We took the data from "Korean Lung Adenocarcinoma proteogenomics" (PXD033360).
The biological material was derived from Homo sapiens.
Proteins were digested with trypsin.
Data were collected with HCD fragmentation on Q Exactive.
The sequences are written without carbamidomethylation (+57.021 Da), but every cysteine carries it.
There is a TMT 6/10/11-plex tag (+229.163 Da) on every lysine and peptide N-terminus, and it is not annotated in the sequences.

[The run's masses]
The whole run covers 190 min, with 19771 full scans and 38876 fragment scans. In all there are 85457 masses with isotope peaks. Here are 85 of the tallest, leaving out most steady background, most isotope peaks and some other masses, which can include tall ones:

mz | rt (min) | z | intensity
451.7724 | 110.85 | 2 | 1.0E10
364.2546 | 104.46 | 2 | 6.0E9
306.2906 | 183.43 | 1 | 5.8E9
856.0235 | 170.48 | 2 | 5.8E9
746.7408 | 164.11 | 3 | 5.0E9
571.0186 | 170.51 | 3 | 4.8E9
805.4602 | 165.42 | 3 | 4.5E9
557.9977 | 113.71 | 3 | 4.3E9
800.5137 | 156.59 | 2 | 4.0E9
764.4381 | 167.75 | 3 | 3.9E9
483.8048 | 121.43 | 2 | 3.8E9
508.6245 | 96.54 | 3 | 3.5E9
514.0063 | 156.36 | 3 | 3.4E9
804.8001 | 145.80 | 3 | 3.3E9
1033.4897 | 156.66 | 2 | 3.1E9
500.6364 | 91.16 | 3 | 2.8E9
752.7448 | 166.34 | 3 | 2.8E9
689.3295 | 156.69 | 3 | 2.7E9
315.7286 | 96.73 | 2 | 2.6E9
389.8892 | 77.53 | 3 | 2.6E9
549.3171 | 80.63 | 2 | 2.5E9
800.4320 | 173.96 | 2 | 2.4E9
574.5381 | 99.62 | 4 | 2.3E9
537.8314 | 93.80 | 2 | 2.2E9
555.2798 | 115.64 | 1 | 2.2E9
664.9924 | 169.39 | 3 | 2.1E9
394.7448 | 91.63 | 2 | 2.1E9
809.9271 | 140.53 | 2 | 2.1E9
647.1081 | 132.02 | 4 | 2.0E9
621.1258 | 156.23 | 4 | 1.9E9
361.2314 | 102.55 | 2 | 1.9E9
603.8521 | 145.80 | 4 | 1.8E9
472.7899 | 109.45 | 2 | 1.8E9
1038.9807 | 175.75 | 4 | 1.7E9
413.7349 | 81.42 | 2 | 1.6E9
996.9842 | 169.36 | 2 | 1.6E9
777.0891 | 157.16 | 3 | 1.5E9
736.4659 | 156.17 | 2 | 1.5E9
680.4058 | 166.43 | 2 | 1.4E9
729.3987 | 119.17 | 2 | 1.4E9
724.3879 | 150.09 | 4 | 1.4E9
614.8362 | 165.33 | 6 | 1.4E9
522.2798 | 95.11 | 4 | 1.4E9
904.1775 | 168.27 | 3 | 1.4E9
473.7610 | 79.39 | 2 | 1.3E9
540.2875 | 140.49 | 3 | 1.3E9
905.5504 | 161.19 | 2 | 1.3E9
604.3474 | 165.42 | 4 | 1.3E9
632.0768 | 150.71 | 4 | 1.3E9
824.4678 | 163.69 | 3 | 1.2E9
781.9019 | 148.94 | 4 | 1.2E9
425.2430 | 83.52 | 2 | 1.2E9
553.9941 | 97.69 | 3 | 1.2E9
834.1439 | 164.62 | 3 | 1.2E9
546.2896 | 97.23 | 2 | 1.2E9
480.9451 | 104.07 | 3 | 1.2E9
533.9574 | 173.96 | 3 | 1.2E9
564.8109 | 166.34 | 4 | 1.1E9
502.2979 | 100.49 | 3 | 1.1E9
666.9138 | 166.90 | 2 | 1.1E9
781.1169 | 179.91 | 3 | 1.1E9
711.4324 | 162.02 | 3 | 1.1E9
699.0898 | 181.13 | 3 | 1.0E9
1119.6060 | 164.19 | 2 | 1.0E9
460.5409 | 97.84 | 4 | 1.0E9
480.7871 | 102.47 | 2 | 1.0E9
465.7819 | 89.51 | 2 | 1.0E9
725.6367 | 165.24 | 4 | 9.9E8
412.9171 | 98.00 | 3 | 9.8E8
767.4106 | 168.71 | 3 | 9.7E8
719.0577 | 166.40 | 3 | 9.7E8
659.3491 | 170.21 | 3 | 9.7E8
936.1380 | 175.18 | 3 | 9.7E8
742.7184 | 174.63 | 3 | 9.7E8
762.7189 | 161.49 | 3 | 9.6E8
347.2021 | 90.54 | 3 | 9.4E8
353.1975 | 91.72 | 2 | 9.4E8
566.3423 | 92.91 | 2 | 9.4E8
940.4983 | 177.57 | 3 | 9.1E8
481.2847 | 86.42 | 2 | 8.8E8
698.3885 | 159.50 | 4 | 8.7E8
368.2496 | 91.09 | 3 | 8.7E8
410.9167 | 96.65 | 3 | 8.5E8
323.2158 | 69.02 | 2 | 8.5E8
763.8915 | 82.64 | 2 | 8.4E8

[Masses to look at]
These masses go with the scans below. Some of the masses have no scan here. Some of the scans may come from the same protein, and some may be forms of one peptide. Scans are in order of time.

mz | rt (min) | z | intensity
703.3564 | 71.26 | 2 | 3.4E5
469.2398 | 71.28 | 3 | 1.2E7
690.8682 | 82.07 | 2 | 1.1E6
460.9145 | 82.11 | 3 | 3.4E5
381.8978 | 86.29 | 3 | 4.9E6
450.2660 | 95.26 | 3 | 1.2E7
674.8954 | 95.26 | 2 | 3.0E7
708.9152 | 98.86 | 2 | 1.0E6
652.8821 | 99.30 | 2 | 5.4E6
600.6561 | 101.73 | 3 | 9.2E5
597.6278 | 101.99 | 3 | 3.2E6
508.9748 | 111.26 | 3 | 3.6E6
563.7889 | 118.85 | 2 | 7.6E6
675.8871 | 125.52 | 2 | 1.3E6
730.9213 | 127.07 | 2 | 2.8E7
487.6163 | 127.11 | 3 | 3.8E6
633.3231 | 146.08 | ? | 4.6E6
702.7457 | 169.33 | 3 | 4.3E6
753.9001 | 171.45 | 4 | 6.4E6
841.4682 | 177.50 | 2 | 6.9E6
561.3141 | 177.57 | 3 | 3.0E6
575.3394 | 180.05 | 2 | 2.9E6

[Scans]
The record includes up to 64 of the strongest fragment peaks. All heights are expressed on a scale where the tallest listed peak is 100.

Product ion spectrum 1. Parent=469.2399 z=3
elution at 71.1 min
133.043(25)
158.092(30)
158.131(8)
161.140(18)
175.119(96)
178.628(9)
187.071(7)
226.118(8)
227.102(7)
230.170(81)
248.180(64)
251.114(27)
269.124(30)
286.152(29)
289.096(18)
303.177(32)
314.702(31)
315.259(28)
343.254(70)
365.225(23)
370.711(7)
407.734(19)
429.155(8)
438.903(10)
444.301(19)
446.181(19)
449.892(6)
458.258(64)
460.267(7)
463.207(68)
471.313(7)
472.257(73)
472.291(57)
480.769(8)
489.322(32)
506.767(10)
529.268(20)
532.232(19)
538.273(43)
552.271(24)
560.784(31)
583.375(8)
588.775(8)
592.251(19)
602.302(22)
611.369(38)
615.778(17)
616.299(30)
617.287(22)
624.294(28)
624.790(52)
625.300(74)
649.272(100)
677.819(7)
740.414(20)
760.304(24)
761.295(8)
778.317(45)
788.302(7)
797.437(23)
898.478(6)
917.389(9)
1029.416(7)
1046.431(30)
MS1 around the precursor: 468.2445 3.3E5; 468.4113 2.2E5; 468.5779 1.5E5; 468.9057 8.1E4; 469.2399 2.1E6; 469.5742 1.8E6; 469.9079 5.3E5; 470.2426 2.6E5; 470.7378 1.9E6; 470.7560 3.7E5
Peak annotations: 175.119 [y1] | 303.177 [y2] | 463.207 [y3] | 592.251 [y4] | 649.272 [y5] | 778.317 [y6] | 532.232 [y8++] | 343.254 [b1] | 314.702 [b3++] | 407.734 [b5++] | 472.257 [b6++] | 552.271 [b7++] | 616.299 [b8++] | 158.092 [y1-NH3] | 286.152 [y2-NH3] | 446.181 [y3-NH3] | 760.304 [y6-H2O] | 917.389 [y7-NH3] | 1046.431 [y8-NH3] | 611.369 [b3-NH3] | 740.414 [b4-NH3] | 370.711 [b4-NH3++] | 797.437 [b5-NH3] | 315.259 [a1] | 444.301 [a2] | 187.071 [int. EG] | 289.096 [int. CQ] | 133.043 [Imm-C(cam)] | 230.170 [whole tag]
Best candidate: IEREGECQR
Reliability: confident
From: Poly [ADP-ribose] polymerase 1 (PARP1, P09874)

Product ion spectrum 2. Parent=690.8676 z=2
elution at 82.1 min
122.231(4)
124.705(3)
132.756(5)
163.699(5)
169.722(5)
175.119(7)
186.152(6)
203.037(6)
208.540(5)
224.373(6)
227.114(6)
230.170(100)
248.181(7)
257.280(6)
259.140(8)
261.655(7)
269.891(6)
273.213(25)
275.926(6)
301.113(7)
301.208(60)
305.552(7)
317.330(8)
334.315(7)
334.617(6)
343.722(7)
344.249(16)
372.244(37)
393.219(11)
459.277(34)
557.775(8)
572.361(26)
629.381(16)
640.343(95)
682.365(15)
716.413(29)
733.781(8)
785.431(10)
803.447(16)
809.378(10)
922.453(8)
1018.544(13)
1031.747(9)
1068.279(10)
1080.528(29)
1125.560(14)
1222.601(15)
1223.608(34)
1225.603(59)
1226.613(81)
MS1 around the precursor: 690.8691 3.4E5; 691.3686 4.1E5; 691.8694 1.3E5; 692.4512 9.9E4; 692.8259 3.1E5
Peak annotations: 809.378 [y8] | 922.453 [y9] | 1080.528 [y11] | 301.208 [b1] | 372.244 [b2] | 459.277 [b3] | 572.361 [b4] | 629.381 [b5] | 716.413 [b6] | 803.447 [b7] | 1018.544 [b9] | 259.140 [y2-NH3] | 785.431 [b7-H2O] | 273.213 [a1] | 344.249 [a2] | 230.170 [whole tag]
Best candidate: AASLGSSQSSRT
Reliability: confident
From: Isoform 5 of Calpastatin (CAST, P20810-5)

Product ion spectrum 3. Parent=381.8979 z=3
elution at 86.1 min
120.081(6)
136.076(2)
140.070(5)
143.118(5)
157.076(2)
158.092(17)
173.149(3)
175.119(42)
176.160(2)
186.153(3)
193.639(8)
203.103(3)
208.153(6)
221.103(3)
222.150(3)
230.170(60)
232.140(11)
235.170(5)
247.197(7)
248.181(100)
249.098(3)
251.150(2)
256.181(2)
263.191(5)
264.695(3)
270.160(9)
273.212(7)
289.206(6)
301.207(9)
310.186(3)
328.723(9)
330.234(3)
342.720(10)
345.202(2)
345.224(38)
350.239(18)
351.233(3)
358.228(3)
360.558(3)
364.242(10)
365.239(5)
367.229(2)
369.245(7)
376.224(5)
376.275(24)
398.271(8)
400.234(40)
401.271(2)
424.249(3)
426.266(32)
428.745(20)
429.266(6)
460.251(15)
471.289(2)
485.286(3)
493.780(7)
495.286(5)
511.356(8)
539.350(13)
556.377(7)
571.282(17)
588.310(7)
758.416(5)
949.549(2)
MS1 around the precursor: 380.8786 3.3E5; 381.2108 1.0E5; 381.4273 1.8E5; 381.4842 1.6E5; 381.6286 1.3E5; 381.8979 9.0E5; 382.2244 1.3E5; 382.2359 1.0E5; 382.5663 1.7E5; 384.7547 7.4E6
Peak annotations: 175.119 [y1] | 345.224 [y3] | 460.251 [y4] | 588.310 [y5] | 758.416 [y7] | 193.639 [b1++] | 222.150 [b2++] | 556.377 [b3] | 342.720 [b4++] | 400.234 [b5++] | 428.745 [b6++] | 485.286 [b7++] | 158.092 [y1-NH3] | 571.282 [y5-NH3] | 426.266 [b2-NH3] | 539.350 [b3-NH3] | 376.224 [parent-NH3+++] | 230.170 [whole tag]
Best candidate: RGLQDGLR
Reliability: confident
From: Guanine nucleotide-binding protein-like 1 (GNL1, P36915)

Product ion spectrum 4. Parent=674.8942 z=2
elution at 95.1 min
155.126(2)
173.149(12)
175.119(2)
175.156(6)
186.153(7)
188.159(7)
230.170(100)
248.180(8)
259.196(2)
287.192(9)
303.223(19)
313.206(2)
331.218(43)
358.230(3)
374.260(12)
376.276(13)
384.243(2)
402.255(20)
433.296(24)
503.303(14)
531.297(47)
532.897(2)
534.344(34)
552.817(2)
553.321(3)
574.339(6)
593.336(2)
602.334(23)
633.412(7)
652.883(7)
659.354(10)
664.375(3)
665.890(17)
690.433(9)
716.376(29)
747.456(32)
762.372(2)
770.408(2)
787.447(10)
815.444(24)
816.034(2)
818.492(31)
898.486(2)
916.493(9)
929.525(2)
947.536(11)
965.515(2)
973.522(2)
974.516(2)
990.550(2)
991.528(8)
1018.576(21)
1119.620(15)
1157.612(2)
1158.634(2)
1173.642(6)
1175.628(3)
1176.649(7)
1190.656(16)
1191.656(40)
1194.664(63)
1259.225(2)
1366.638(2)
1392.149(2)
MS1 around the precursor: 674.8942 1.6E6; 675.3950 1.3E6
Peak annotations: 376.276 [y1] | 433.296 [y2] | 534.344 [y3] | 633.412 [y4] | 690.433 [y5] | 747.456 [y6] | 818.492 [y7] | 947.536 [y8] | 1018.576 [y9] | 331.218 [b1] | 402.255 [b2] | 531.297 [b3] | 602.334 [b4] | 659.354 [b5] | 716.376 [b6] | 815.444 [b7] | 916.493 [b8] | 973.522 [b9] | 929.525 [y8-H2O] | 384.243 [b2-H2O] | 898.486 [b8-H2O] | 303.223 [a1] | 374.260 [a2] | 503.303 [a3] | 574.339 [a4] | 787.447 [a7] | 665.890 [parent-H2O++] | 230.170 [whole tag]
Best candidate: TAEAGGVTGK
Reliability: confident
From: Poly [ADP-ribose] polymerase 1 (PARP1, P09874)

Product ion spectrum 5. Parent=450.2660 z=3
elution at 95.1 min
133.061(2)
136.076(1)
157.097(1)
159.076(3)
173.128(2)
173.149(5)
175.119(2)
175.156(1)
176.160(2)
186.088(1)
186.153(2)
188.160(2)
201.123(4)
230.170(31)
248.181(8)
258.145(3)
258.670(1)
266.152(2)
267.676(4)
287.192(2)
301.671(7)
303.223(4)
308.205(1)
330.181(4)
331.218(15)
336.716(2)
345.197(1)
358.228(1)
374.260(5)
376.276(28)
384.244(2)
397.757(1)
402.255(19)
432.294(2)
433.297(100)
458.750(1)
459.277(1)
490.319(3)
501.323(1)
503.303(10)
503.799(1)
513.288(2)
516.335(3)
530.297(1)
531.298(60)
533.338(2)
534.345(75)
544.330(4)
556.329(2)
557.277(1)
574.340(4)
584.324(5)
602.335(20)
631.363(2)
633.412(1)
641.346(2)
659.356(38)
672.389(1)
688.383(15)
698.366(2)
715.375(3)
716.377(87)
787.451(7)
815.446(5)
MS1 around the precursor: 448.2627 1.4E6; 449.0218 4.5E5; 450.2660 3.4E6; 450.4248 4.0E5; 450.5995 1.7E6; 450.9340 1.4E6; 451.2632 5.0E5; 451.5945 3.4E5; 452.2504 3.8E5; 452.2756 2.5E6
Same neutral mass as scan 4, in a different charge state and at about the same time. Shared peaks include scan 4's b4, b5, b6, b7, y1, y2, y3 and y4.
Peak annotations: 376.276 [y1] | 433.297 [y2] | 534.345 [y3] | 267.676 [y3++] | 633.412 [y4] | 331.218 [b1] | 402.255 [b2] | 531.298 [b3] | 602.335 [b4] | 659.356 [b5] | 716.377 [b6] | 815.446 [b7] | 516.335 [y3-H2O] | 258.670 [y3-H2O++] | 308.205 [y4-H2O++] | 336.716 [y5-H2O++] | 384.244 [b2-H2O] | 513.288 [b3-H2O] | 584.324 [b4-H2O] | 641.346 [b5-H2O] | 698.366 [b6-H2O] | 303.223 [a1] | 374.260 [a2] | 503.303 [a3] | 574.340 [a4] | 631.363 [a5] | 688.383 [a6] | 787.451 [a7] | 157.097 [int. GV] | 159.076 [int. TG] | 173.128 [int. VT-CO] | 186.088 [int. AGG] | 201.123 [int. VT] | 258.145 [int. GVT] | 230.170 [whole tag]
Best candidate: TAEAGGVTGK
Reliability: confident
From: Poly [ADP-ribose] polymerase 1 (PARP1, P09874)

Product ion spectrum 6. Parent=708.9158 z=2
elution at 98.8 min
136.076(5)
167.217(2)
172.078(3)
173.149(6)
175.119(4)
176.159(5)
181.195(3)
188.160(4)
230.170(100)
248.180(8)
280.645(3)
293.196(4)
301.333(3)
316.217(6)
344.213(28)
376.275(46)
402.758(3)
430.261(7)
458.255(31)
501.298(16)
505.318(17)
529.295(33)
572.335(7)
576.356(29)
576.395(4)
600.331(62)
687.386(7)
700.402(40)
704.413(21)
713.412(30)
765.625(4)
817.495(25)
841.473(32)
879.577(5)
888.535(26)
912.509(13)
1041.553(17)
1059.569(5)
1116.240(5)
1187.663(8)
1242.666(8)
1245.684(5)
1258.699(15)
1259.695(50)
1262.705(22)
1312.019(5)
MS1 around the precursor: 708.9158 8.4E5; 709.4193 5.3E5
Peak annotations: 376.275 [y1] | 505.318 [y2] | 576.356 [y3] | 704.413 [y4] | 817.495 [y5] | 888.535 [y6] | 344.213 [b1] | 458.255 [b2] | 529.295 [b3] | 600.331 [b4] | 713.412 [b5] | 841.473 [b6] | 912.509 [b7] | 1041.553 [b8] | 687.386 [y4-NH3] | 316.217 [a1] | 430.261 [a2] | 501.298 [a3] | 572.335 [a4] | 700.402 [parent-NH3++] | 230.170 [whole tag]
Best candidate: NNAALQAEK
Reliability: confident
From: Protein Daple (CCDC88C, Q9P219)

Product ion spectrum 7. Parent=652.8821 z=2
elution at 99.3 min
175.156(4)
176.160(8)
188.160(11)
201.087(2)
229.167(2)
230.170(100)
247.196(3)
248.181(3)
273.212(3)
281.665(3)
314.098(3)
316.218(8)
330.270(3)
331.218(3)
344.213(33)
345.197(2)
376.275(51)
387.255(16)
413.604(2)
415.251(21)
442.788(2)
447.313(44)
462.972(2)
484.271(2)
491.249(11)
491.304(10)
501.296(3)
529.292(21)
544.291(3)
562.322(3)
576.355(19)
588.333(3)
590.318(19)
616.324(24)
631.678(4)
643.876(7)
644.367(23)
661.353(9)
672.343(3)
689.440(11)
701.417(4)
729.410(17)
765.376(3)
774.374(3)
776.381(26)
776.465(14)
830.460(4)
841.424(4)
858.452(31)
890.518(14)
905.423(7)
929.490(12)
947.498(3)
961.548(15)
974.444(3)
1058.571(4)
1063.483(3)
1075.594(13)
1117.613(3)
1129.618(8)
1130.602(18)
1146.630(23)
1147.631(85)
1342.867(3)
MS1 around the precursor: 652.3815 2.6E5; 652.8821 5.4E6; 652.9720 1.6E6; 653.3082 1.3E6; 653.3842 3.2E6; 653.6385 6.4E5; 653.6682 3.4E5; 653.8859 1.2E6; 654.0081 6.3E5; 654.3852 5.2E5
Peak annotations: 376.275 [y1] | 447.313 [y2] | 576.355 [y3] | 689.440 [y4] | 776.465 [y5] | 890.518 [y6] | 961.548 [y7] | 344.213 [b1] | 415.251 [b2] | 529.292 [b3] | 616.324 [b4] | 729.410 [b5] | 858.452 [b6] | 929.490 [b7] | 841.424 [b6-NH3] | 316.218 [a1] | 387.255 [a2] | 501.296 [a3] | 588.333 [a4] | 701.417 [a5] | 830.460 [a6] | 643.876 [parent-H2O++] | 644.367 [parent-NH3++] | 201.087 [int. EA] | 230.170 [whole tag]
Best candidate: NANSLEAK
Reliability: confident
From: Matrilysin (MMP7, P09237)

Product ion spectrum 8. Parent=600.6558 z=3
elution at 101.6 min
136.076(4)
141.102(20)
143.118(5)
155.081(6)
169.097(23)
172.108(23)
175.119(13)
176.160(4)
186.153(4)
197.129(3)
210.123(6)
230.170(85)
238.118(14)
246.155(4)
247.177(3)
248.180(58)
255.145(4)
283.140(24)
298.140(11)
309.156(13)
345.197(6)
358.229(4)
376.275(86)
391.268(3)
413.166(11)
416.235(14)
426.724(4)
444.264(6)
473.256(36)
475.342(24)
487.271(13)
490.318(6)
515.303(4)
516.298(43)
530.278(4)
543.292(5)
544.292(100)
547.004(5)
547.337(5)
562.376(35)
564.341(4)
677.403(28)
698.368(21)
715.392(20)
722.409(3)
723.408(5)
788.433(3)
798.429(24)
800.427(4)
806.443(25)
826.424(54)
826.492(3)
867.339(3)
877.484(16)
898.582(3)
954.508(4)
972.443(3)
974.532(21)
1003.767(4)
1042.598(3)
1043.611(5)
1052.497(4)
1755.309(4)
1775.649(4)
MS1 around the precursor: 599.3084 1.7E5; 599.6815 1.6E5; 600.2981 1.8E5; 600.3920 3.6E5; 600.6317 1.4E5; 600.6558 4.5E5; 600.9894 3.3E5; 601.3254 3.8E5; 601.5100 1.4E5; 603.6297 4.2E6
Peak annotations: 376.275 [y1] | 475.342 [y2] | 562.376 [y3] | 677.403 [y4] | 806.443 [y5] | 877.484 [y6] | 974.532 [y7] | 416.235 [b2] | 473.256 [b3] | 544.292 [b4] | 698.368 [b6] | 826.424 [b7] | 788.433 [y5-H2O] | 543.292 [y8-NH3++] | 516.298 [a4] | 798.429 [a7] | 141.102 [int. AP-CO] | 155.081 [int. PG] | 169.097 [int. AP] | 283.140 [int. PGQ] | 298.140 [int. PAE] | 413.166 [int. PAED] | 230.170 [whole tag]
Best candidate: GEGAPGQPAEDSVK
Reliability: confident
From: Forkhead box protein P4 (FOXP4, Q8IVH2)

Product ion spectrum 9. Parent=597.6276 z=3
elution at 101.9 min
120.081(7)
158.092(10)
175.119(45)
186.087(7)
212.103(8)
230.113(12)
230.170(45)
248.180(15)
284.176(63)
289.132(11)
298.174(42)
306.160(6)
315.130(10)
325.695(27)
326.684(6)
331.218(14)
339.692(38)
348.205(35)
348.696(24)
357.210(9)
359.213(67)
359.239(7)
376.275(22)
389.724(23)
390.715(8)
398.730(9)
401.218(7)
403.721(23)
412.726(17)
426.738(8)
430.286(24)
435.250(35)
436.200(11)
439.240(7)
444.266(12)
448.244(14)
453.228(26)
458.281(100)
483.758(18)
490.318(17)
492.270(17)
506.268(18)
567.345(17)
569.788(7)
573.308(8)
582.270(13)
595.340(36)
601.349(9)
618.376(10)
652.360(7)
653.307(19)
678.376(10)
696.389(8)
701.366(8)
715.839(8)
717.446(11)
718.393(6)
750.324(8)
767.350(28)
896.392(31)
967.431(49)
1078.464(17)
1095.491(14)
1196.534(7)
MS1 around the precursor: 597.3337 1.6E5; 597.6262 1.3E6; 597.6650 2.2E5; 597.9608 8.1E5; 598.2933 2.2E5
Peak annotations: 175.119 [y1] | 306.160 [y2] | 453.228 [y3] | 582.270 [y4] | 653.307 [y5] | 767.350 [y6] | 896.392 [y7] | 967.431 [y8] | 1095.491 [y9] | 1196.534 [y10] | 359.213 [b1] | 458.281 [b2] | 595.340 [b3] | 298.174 [b3++] | 696.389 [b4] | 348.696 [b4++] | 412.726 [b5++] | 448.244 [b6++] | 569.788 [b8++] | 158.092 [y1-NH3] | 289.132 [y2-NH3] | 436.200 [y3-NH3] | 750.324 [y6-NH3] | 1078.464 [y9-NH3] | 678.376 [b4-H2O] | 339.692 [b4-H2O++] | 403.721 [b5-H2O++] | 439.240 [b6-H2O++] | 331.218 [a1] | 430.286 [a2] | 567.345 [a3] | 186.087 [int. NA] | 212.103 [int. TQ-H2O] | 230.113 [int. TQ] | 315.130 [int. AEN] | 120.081 [Imm-F] | 230.170 [whole tag]
Best candidate: EVHTQAENAEFMR
Reliability: confident
From: Heme oxygenase 1 (HMOX1, P09601)

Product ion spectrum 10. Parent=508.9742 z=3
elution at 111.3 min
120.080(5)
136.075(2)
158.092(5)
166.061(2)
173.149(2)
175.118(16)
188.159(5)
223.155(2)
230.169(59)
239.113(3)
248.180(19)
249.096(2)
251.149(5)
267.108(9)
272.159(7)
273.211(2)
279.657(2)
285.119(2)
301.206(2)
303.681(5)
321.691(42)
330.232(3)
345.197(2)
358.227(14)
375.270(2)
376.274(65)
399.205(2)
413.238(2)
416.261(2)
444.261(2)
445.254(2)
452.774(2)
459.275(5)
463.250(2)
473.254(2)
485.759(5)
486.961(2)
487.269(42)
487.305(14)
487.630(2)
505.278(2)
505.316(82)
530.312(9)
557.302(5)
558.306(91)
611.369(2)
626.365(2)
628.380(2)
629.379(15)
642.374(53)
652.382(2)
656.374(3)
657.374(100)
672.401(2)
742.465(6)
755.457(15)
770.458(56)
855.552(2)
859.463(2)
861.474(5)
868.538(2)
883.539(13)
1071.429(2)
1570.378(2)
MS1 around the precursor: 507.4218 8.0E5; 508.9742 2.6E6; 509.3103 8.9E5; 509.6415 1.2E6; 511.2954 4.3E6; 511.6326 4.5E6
Peak annotations: 376.274 [y1] | 505.316 [y2] | 642.374 [y3] | 321.691 [y3++] | 755.457 [y4] | 868.538 [y5] | 358.227 [b1] | 487.269 [b2] | 558.306 [b3] | 657.374 [b4] | 770.458 [b5] | 883.539 [b6] | 487.305 [y2-H2O] | 330.232 [a1] | 459.275 [a2] | 530.312 [a3] | 629.379 [a4] | 742.465 [a5] | 855.552 [a6] | 223.155 [int. LH-CO] | 239.113 [int. HE-CO] | 249.096 [int. HE-H2O] | 251.149 [int. LH] | 267.108 [int. HE] | 413.238 [int. EAVL] | 230.169 [whole tag]
Best candidate: QEAVLLHEK
Reliability: confident
From: Intraflagellar transport protein 74 homolog (IFT74, Q96LB3)

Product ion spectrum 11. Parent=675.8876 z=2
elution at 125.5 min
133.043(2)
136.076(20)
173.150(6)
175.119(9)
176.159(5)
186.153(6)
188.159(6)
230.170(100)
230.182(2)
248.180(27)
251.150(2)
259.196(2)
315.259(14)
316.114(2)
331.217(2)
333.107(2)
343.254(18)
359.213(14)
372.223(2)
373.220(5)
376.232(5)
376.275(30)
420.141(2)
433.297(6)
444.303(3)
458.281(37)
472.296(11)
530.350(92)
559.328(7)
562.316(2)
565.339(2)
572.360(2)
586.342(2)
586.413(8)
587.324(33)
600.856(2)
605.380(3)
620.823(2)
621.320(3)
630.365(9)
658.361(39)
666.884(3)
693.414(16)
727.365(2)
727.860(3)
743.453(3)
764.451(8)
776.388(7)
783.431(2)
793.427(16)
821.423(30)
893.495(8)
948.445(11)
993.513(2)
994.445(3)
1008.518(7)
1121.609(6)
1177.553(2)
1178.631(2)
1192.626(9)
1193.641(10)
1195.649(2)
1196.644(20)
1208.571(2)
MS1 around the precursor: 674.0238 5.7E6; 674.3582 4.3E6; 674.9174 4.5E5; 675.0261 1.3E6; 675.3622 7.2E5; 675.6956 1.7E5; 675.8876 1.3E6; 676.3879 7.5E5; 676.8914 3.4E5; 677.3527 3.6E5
Peak annotations: 376.275 [y1] | 433.297 [y2] | 530.350 [y3] | 693.414 [y4] | 764.451 [y5] | 893.495 [y6] | 1008.518 [y7] | 343.254 [b1] | 458.281 [b2] | 587.324 [b3] | 658.361 [b4] | 821.423 [b5] | 315.259 [a1] | 559.328 [a3] | 630.365 [a4] | 793.427 [a5] | 666.884 [parent-H2O++] | 316.114 [int. DEA] | 136.076 [Imm-Y] | 230.170 [whole tag]
Best candidate: LDEAYPGK
Reliability: confident
From: Glutathione S-transferase omega-1 (GSTO1, P78417)

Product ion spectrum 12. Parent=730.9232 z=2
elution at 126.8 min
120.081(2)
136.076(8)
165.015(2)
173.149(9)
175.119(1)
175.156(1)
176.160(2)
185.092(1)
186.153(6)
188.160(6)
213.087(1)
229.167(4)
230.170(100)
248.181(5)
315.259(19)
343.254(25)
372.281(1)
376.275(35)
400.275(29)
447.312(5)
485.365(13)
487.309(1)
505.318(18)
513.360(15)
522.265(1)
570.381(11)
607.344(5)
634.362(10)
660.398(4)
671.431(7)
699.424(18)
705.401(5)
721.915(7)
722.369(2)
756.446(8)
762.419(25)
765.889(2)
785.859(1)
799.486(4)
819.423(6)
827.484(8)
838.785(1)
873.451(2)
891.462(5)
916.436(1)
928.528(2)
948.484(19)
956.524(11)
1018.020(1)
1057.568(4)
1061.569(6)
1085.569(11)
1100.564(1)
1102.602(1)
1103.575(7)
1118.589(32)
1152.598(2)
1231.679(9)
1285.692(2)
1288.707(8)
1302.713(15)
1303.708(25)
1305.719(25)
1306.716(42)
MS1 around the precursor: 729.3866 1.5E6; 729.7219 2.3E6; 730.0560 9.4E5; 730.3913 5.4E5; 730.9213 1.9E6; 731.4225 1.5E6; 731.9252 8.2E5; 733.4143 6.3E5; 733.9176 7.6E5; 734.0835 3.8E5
Peak annotations: 376.275 [y1] | 505.318 [y2] | 634.362 [y3] | 705.401 [y4] | 762.419 [y5] | 891.462 [y6] | 948.484 [y7] | 1061.569 [y8] | 1118.589 [y9] | 343.254 [b1] | 400.275 [b2] | 513.360 [b3] | 570.381 [b4] | 699.424 [b5] | 756.446 [b6] | 827.484 [b7] | 956.524 [b8] | 1085.569 [b9] | 487.309 [y2-H2O] | 873.451 [y6-H2O] | 315.259 [a1] | 372.281 [a2] | 485.365 [a3] | 671.431 [a5] | 799.486 [a7] | 928.528 [a8] | 1057.568 [a9] | 721.915 [parent-H2O++] | 230.170 [whole tag]
Best candidate: LGLGEGAEEK
Reliability: confident
From: Regulator of chromosome condensation (RCC1, P18754)

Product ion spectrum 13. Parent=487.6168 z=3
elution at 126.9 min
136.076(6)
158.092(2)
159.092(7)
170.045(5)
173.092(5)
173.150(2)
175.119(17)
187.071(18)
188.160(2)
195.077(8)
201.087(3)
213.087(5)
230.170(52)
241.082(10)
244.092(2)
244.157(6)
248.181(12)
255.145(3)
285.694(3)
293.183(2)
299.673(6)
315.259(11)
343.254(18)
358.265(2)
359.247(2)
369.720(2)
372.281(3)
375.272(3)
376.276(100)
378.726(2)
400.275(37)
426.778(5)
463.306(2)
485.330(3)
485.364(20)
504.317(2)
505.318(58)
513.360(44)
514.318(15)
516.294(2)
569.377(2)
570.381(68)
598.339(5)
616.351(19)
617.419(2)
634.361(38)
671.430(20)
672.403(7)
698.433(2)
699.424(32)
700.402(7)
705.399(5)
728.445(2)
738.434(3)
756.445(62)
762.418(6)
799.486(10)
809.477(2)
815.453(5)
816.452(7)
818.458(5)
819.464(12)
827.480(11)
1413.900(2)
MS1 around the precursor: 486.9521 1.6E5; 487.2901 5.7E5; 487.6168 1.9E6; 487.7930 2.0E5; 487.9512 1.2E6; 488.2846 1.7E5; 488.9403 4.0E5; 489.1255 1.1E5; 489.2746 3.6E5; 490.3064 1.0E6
Same neutral mass as scan 12, in a different charge state and at about the same time. Shared peaks include that scan's b5, b6, b7, y1, y2, y3, y4 and y5.
Peak annotations: 376.276 [y1] | 505.318 [y2] | 634.361 [y3] | 705.399 [y4] | 762.418 [y5] | 343.254 [b1] | 400.275 [b2] | 513.360 [b3] | 570.381 [b4] | 699.424 [b5] | 756.445 [b6] | 827.480 [b7] | 358.265 [y1-H2O] | 359.247 [y1-NH3] | 244.157 [y2-H2O++] | 616.351 [y3-H2O] | 738.434 [b6-H2O] | 809.477 [b7-H2O] | 315.259 [a1] | 372.281 [a2] | 485.364 [a3] | 671.430 [a5] | 728.445 [a6] | 799.486 [a7] | 173.092 [int. AE-CO] | 187.071 [int. GE] | 201.087 [int. AE] | 244.092 [int. GEG] | 230.170 [whole tag]
Best candidate: LGLGEGAEEK
Reliability: confident
From: Regulator of chromosome condensation (RCC1, P18754)

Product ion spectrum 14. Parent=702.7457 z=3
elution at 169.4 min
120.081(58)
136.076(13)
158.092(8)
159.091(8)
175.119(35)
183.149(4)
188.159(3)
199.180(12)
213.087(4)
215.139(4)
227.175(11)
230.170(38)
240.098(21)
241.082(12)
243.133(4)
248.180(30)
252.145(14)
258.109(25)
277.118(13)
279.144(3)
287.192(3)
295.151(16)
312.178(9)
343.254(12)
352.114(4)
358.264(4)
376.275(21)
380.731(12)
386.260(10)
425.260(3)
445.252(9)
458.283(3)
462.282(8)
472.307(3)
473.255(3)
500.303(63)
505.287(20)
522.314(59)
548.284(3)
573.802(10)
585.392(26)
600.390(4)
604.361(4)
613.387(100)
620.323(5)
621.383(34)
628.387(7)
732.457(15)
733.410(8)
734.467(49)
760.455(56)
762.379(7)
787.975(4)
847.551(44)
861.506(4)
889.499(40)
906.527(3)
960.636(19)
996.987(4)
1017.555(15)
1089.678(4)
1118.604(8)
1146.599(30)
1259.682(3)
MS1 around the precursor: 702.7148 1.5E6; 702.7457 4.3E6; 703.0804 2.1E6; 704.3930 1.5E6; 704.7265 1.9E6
Peak annotations: 175.119 [y1] | 312.178 [y2] | 425.260 [y3] | 522.314 [y4] | 621.383 [y5] | 734.467 [y6] | 847.551 [y7] | 960.636 [y8] | 1089.678 [y9] | 287.192 [b1] | 386.260 [b2] | 500.303 [b3] | 613.387 [b4] | 760.455 [b5] | 889.499 [b6] | 1017.555 [b7] | 1146.599 [b8] | 1259.682 [b9] | 158.092 [y1-NH3] | 295.151 [y2-NH3] | 505.287 [y4-NH3] | 604.361 [y5-NH3] | 358.264 [a2] | 472.307 [a3] | 585.392 [a4] | 732.457 [a5] | 861.506 [a6] | 1118.604 [a8] | 199.180 [int. II-CO] | 215.139 [int. EI-CO] | 227.175 [int. II] | 240.098 [int. EQ-H2O] | 243.133 [int. EI] | 258.109 [int. EQ] | 277.118 [int. FE] | 120.081 [Imm-F] | 230.170 [whole tag]
Best candidate: GVNLFEQEIILVPIHR
Reliability: confident
From: Sentrin-specific protease 2 (SENP2, Q9HC62)

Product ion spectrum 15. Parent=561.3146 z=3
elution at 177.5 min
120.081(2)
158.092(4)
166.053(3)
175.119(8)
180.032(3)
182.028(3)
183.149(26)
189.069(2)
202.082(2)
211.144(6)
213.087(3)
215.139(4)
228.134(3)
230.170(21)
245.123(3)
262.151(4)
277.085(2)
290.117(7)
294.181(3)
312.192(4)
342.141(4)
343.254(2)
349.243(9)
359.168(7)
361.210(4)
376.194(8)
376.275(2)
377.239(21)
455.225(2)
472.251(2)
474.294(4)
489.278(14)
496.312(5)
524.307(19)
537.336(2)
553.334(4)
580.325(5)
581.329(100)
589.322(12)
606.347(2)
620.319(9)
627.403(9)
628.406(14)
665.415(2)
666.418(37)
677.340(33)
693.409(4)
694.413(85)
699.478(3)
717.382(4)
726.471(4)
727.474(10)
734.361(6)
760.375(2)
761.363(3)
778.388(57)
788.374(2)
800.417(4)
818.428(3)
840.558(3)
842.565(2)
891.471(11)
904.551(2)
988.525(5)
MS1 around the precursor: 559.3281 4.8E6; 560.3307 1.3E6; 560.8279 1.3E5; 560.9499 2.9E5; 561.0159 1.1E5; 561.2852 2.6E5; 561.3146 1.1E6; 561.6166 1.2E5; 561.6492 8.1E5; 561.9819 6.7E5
Peak annotations: 175.119 [y1] | 262.151 [y2] | 376.194 [y3] | 489.278 [y4] | 620.319 [y5] | 677.340 [y6] | 778.388 [y7] | 891.471 [y8] | 988.525 [y9] | 377.239 [b1] | 524.307 [b2] | 581.329 [b3] | 694.413 [b4] | 904.551 [b6] | 158.092 [y1-NH3] | 245.123 [y2-NH3] | 359.168 [y3-NH3] | 472.251 [y4-NH3] | 760.375 [y7-H2O] | 761.363 [y7-NH3] | 349.243 [a1] | 496.312 [a2] | 553.334 [a3] | 666.418 [a4] | 183.149 [int. LP-CO] | 189.069 [int. GM] | 202.082 [int. NS] | 211.144 [int. LP] | 215.139 [int. IT] | 228.134 [int. LN] | 290.117 [int. TGM] | 294.181 [int. PIT-H2O] | 312.192 [int. PIT] | 120.081 [Imm-F] | 230.170 [whole tag]
Best candidate: FFGLPITGMLNSR
Reliability: confident
From: Matrilysin (MMP7, P09237)

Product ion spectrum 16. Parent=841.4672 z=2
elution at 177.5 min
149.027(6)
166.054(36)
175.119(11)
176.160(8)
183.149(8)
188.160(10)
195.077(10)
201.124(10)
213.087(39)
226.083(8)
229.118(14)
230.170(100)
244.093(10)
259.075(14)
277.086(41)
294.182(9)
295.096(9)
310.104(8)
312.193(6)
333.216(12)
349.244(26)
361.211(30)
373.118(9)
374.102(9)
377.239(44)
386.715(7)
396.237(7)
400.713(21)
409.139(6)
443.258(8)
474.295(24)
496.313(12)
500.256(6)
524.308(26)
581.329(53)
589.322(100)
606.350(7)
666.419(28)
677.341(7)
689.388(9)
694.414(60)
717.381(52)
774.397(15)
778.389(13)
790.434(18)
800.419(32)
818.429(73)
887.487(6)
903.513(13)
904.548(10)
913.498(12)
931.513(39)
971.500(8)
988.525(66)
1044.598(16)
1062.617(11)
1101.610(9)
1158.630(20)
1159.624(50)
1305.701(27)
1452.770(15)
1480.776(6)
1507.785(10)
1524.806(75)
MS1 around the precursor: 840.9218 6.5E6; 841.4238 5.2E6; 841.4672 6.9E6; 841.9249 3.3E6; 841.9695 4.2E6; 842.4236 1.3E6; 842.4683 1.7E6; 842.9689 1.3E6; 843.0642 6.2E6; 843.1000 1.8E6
The same neutral mass as scan 15, in a different charge state and at about the same time. Recurring here: that scan's b2, b3, b4, b6, y1, y6, y7 and y9.
Peak annotations: 175.119 [y1] | 677.341 [y6] | 778.389 [y7] | 988.525 [y9] | 1101.610 [y10] | 1158.630 [y11] | 1305.701 [y12] | 377.239 [b1] | 524.308 [b2] | 581.329 [b3] | 694.414 [b4] | 904.548 [b6] | 1062.617 [b8] | 971.500 [y9-NH3] | 349.244 [a1] | 496.313 [a2] | 666.419 [a4] | 294.182 [int. PIT-H2O] | 312.193 [int. PIT] | 500.256 [int. PITGM] | 230.170 [whole tag]
Best candidate: FFGLPITGMLNSR
Reliability: confident
From: Matrilysin (MMP7, P09237)
Further peaks fit a co-eluting peptide: MLDQTLLDLNEM[Oxidation] (2+, m/z 840.92): 166.054 [y1] | 295.096 [y2] | 409.139 [y3] | 474.295 [b2] | 589.322 [b3] | 717.381 [b4] | 818.429 [b5] | 931.513 [b6] | 1044.598 [b7] | 1159.624 [b8]

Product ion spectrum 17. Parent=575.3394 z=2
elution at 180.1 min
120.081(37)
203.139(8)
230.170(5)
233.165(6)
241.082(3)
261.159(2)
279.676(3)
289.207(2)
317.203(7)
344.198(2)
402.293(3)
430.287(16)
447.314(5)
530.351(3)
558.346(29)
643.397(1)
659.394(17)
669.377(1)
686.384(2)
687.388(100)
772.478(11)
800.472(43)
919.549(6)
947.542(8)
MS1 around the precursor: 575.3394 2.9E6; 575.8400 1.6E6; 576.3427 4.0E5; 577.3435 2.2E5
Peak annotations: 203.139 [y2] | 317.203 [b1] | 430.287 [b2] | 558.346 [b3] | 687.388 [b4] | 800.472 [b5] | 947.542 [b6] | 669.377 [b4-H2O] | 289.207 [a1] | 402.293 [a2] | 530.351 [a3] | 659.394 [a4] | 772.478 [a5] | 919.549 [a6] | 233.165 [int. LF-CO] | 261.159 [int. LF] | 120.081 [Imm-F] | 230.170 [whole tag]
Best candidate: SLQELFLA
Reliability: confident
From: Poly [ADP-ribose] polymerase 1 (PARP1, P09874)

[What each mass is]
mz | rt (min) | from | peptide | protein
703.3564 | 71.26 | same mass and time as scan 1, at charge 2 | IEREGECQR | PARP1
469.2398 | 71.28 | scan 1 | IEREGECQR | PARP1
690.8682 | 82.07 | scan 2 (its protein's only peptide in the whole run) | AASLGSSQSSRT | CAST (rests on one peptide)
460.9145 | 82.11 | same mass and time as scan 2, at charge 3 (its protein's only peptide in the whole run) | AASLGSSQSSRT | CAST (rests on one peptide)
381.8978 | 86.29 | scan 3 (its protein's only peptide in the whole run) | RGLQDGLR | GNL1 (rests on one peptide)
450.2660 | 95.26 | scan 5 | TAEAGGVTGK | PARP1
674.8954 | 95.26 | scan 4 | TAEAGGVTGK | PARP1
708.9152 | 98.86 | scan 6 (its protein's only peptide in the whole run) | NNAALQAEK | CCDC88C (rests on one peptide)
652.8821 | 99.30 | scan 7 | NANSLEAK | MMP7
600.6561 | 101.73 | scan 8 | GEGAPGQPAEDSVK | FOXP4
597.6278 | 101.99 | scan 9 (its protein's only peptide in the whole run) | EVHTQAENAEFMR | HMOX1 (rests on one peptide)
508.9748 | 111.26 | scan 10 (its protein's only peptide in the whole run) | QEAVLLHEK | IFT74 (rests on one peptide)
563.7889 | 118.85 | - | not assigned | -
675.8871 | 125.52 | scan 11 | LDEAYPGK | GSTO1
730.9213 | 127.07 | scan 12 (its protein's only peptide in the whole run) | LGLGEGAEEK | RCC1 (rests on one peptide)
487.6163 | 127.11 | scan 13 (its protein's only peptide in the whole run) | LGLGEGAEEK | RCC1 (rests on one peptide)
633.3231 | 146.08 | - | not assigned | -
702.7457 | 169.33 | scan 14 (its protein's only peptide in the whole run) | GVNLFEQEIILVPIHR | SENP2 (rests on one peptide)
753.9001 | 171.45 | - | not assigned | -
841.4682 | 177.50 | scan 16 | FFGLPITGMLNSR | MMP7
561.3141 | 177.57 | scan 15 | FFGLPITGMLNSR | MMP7
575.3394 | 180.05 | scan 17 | SLQELFLA | PARP1

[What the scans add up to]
- Scans 1, 4, 5 and 17: 3 peptides of Poly [ADP-ribose] polymerase 1 (PARP1, P09874). These scans cover residues 88-97, 468-475 and 839-847 of its 1014 residues.
- Scans 7, 15 and 16: 2 peptides of Matrilysin (MMP7, P09237). These scans cover residues 51-58 and 65-77 of its 267 residues.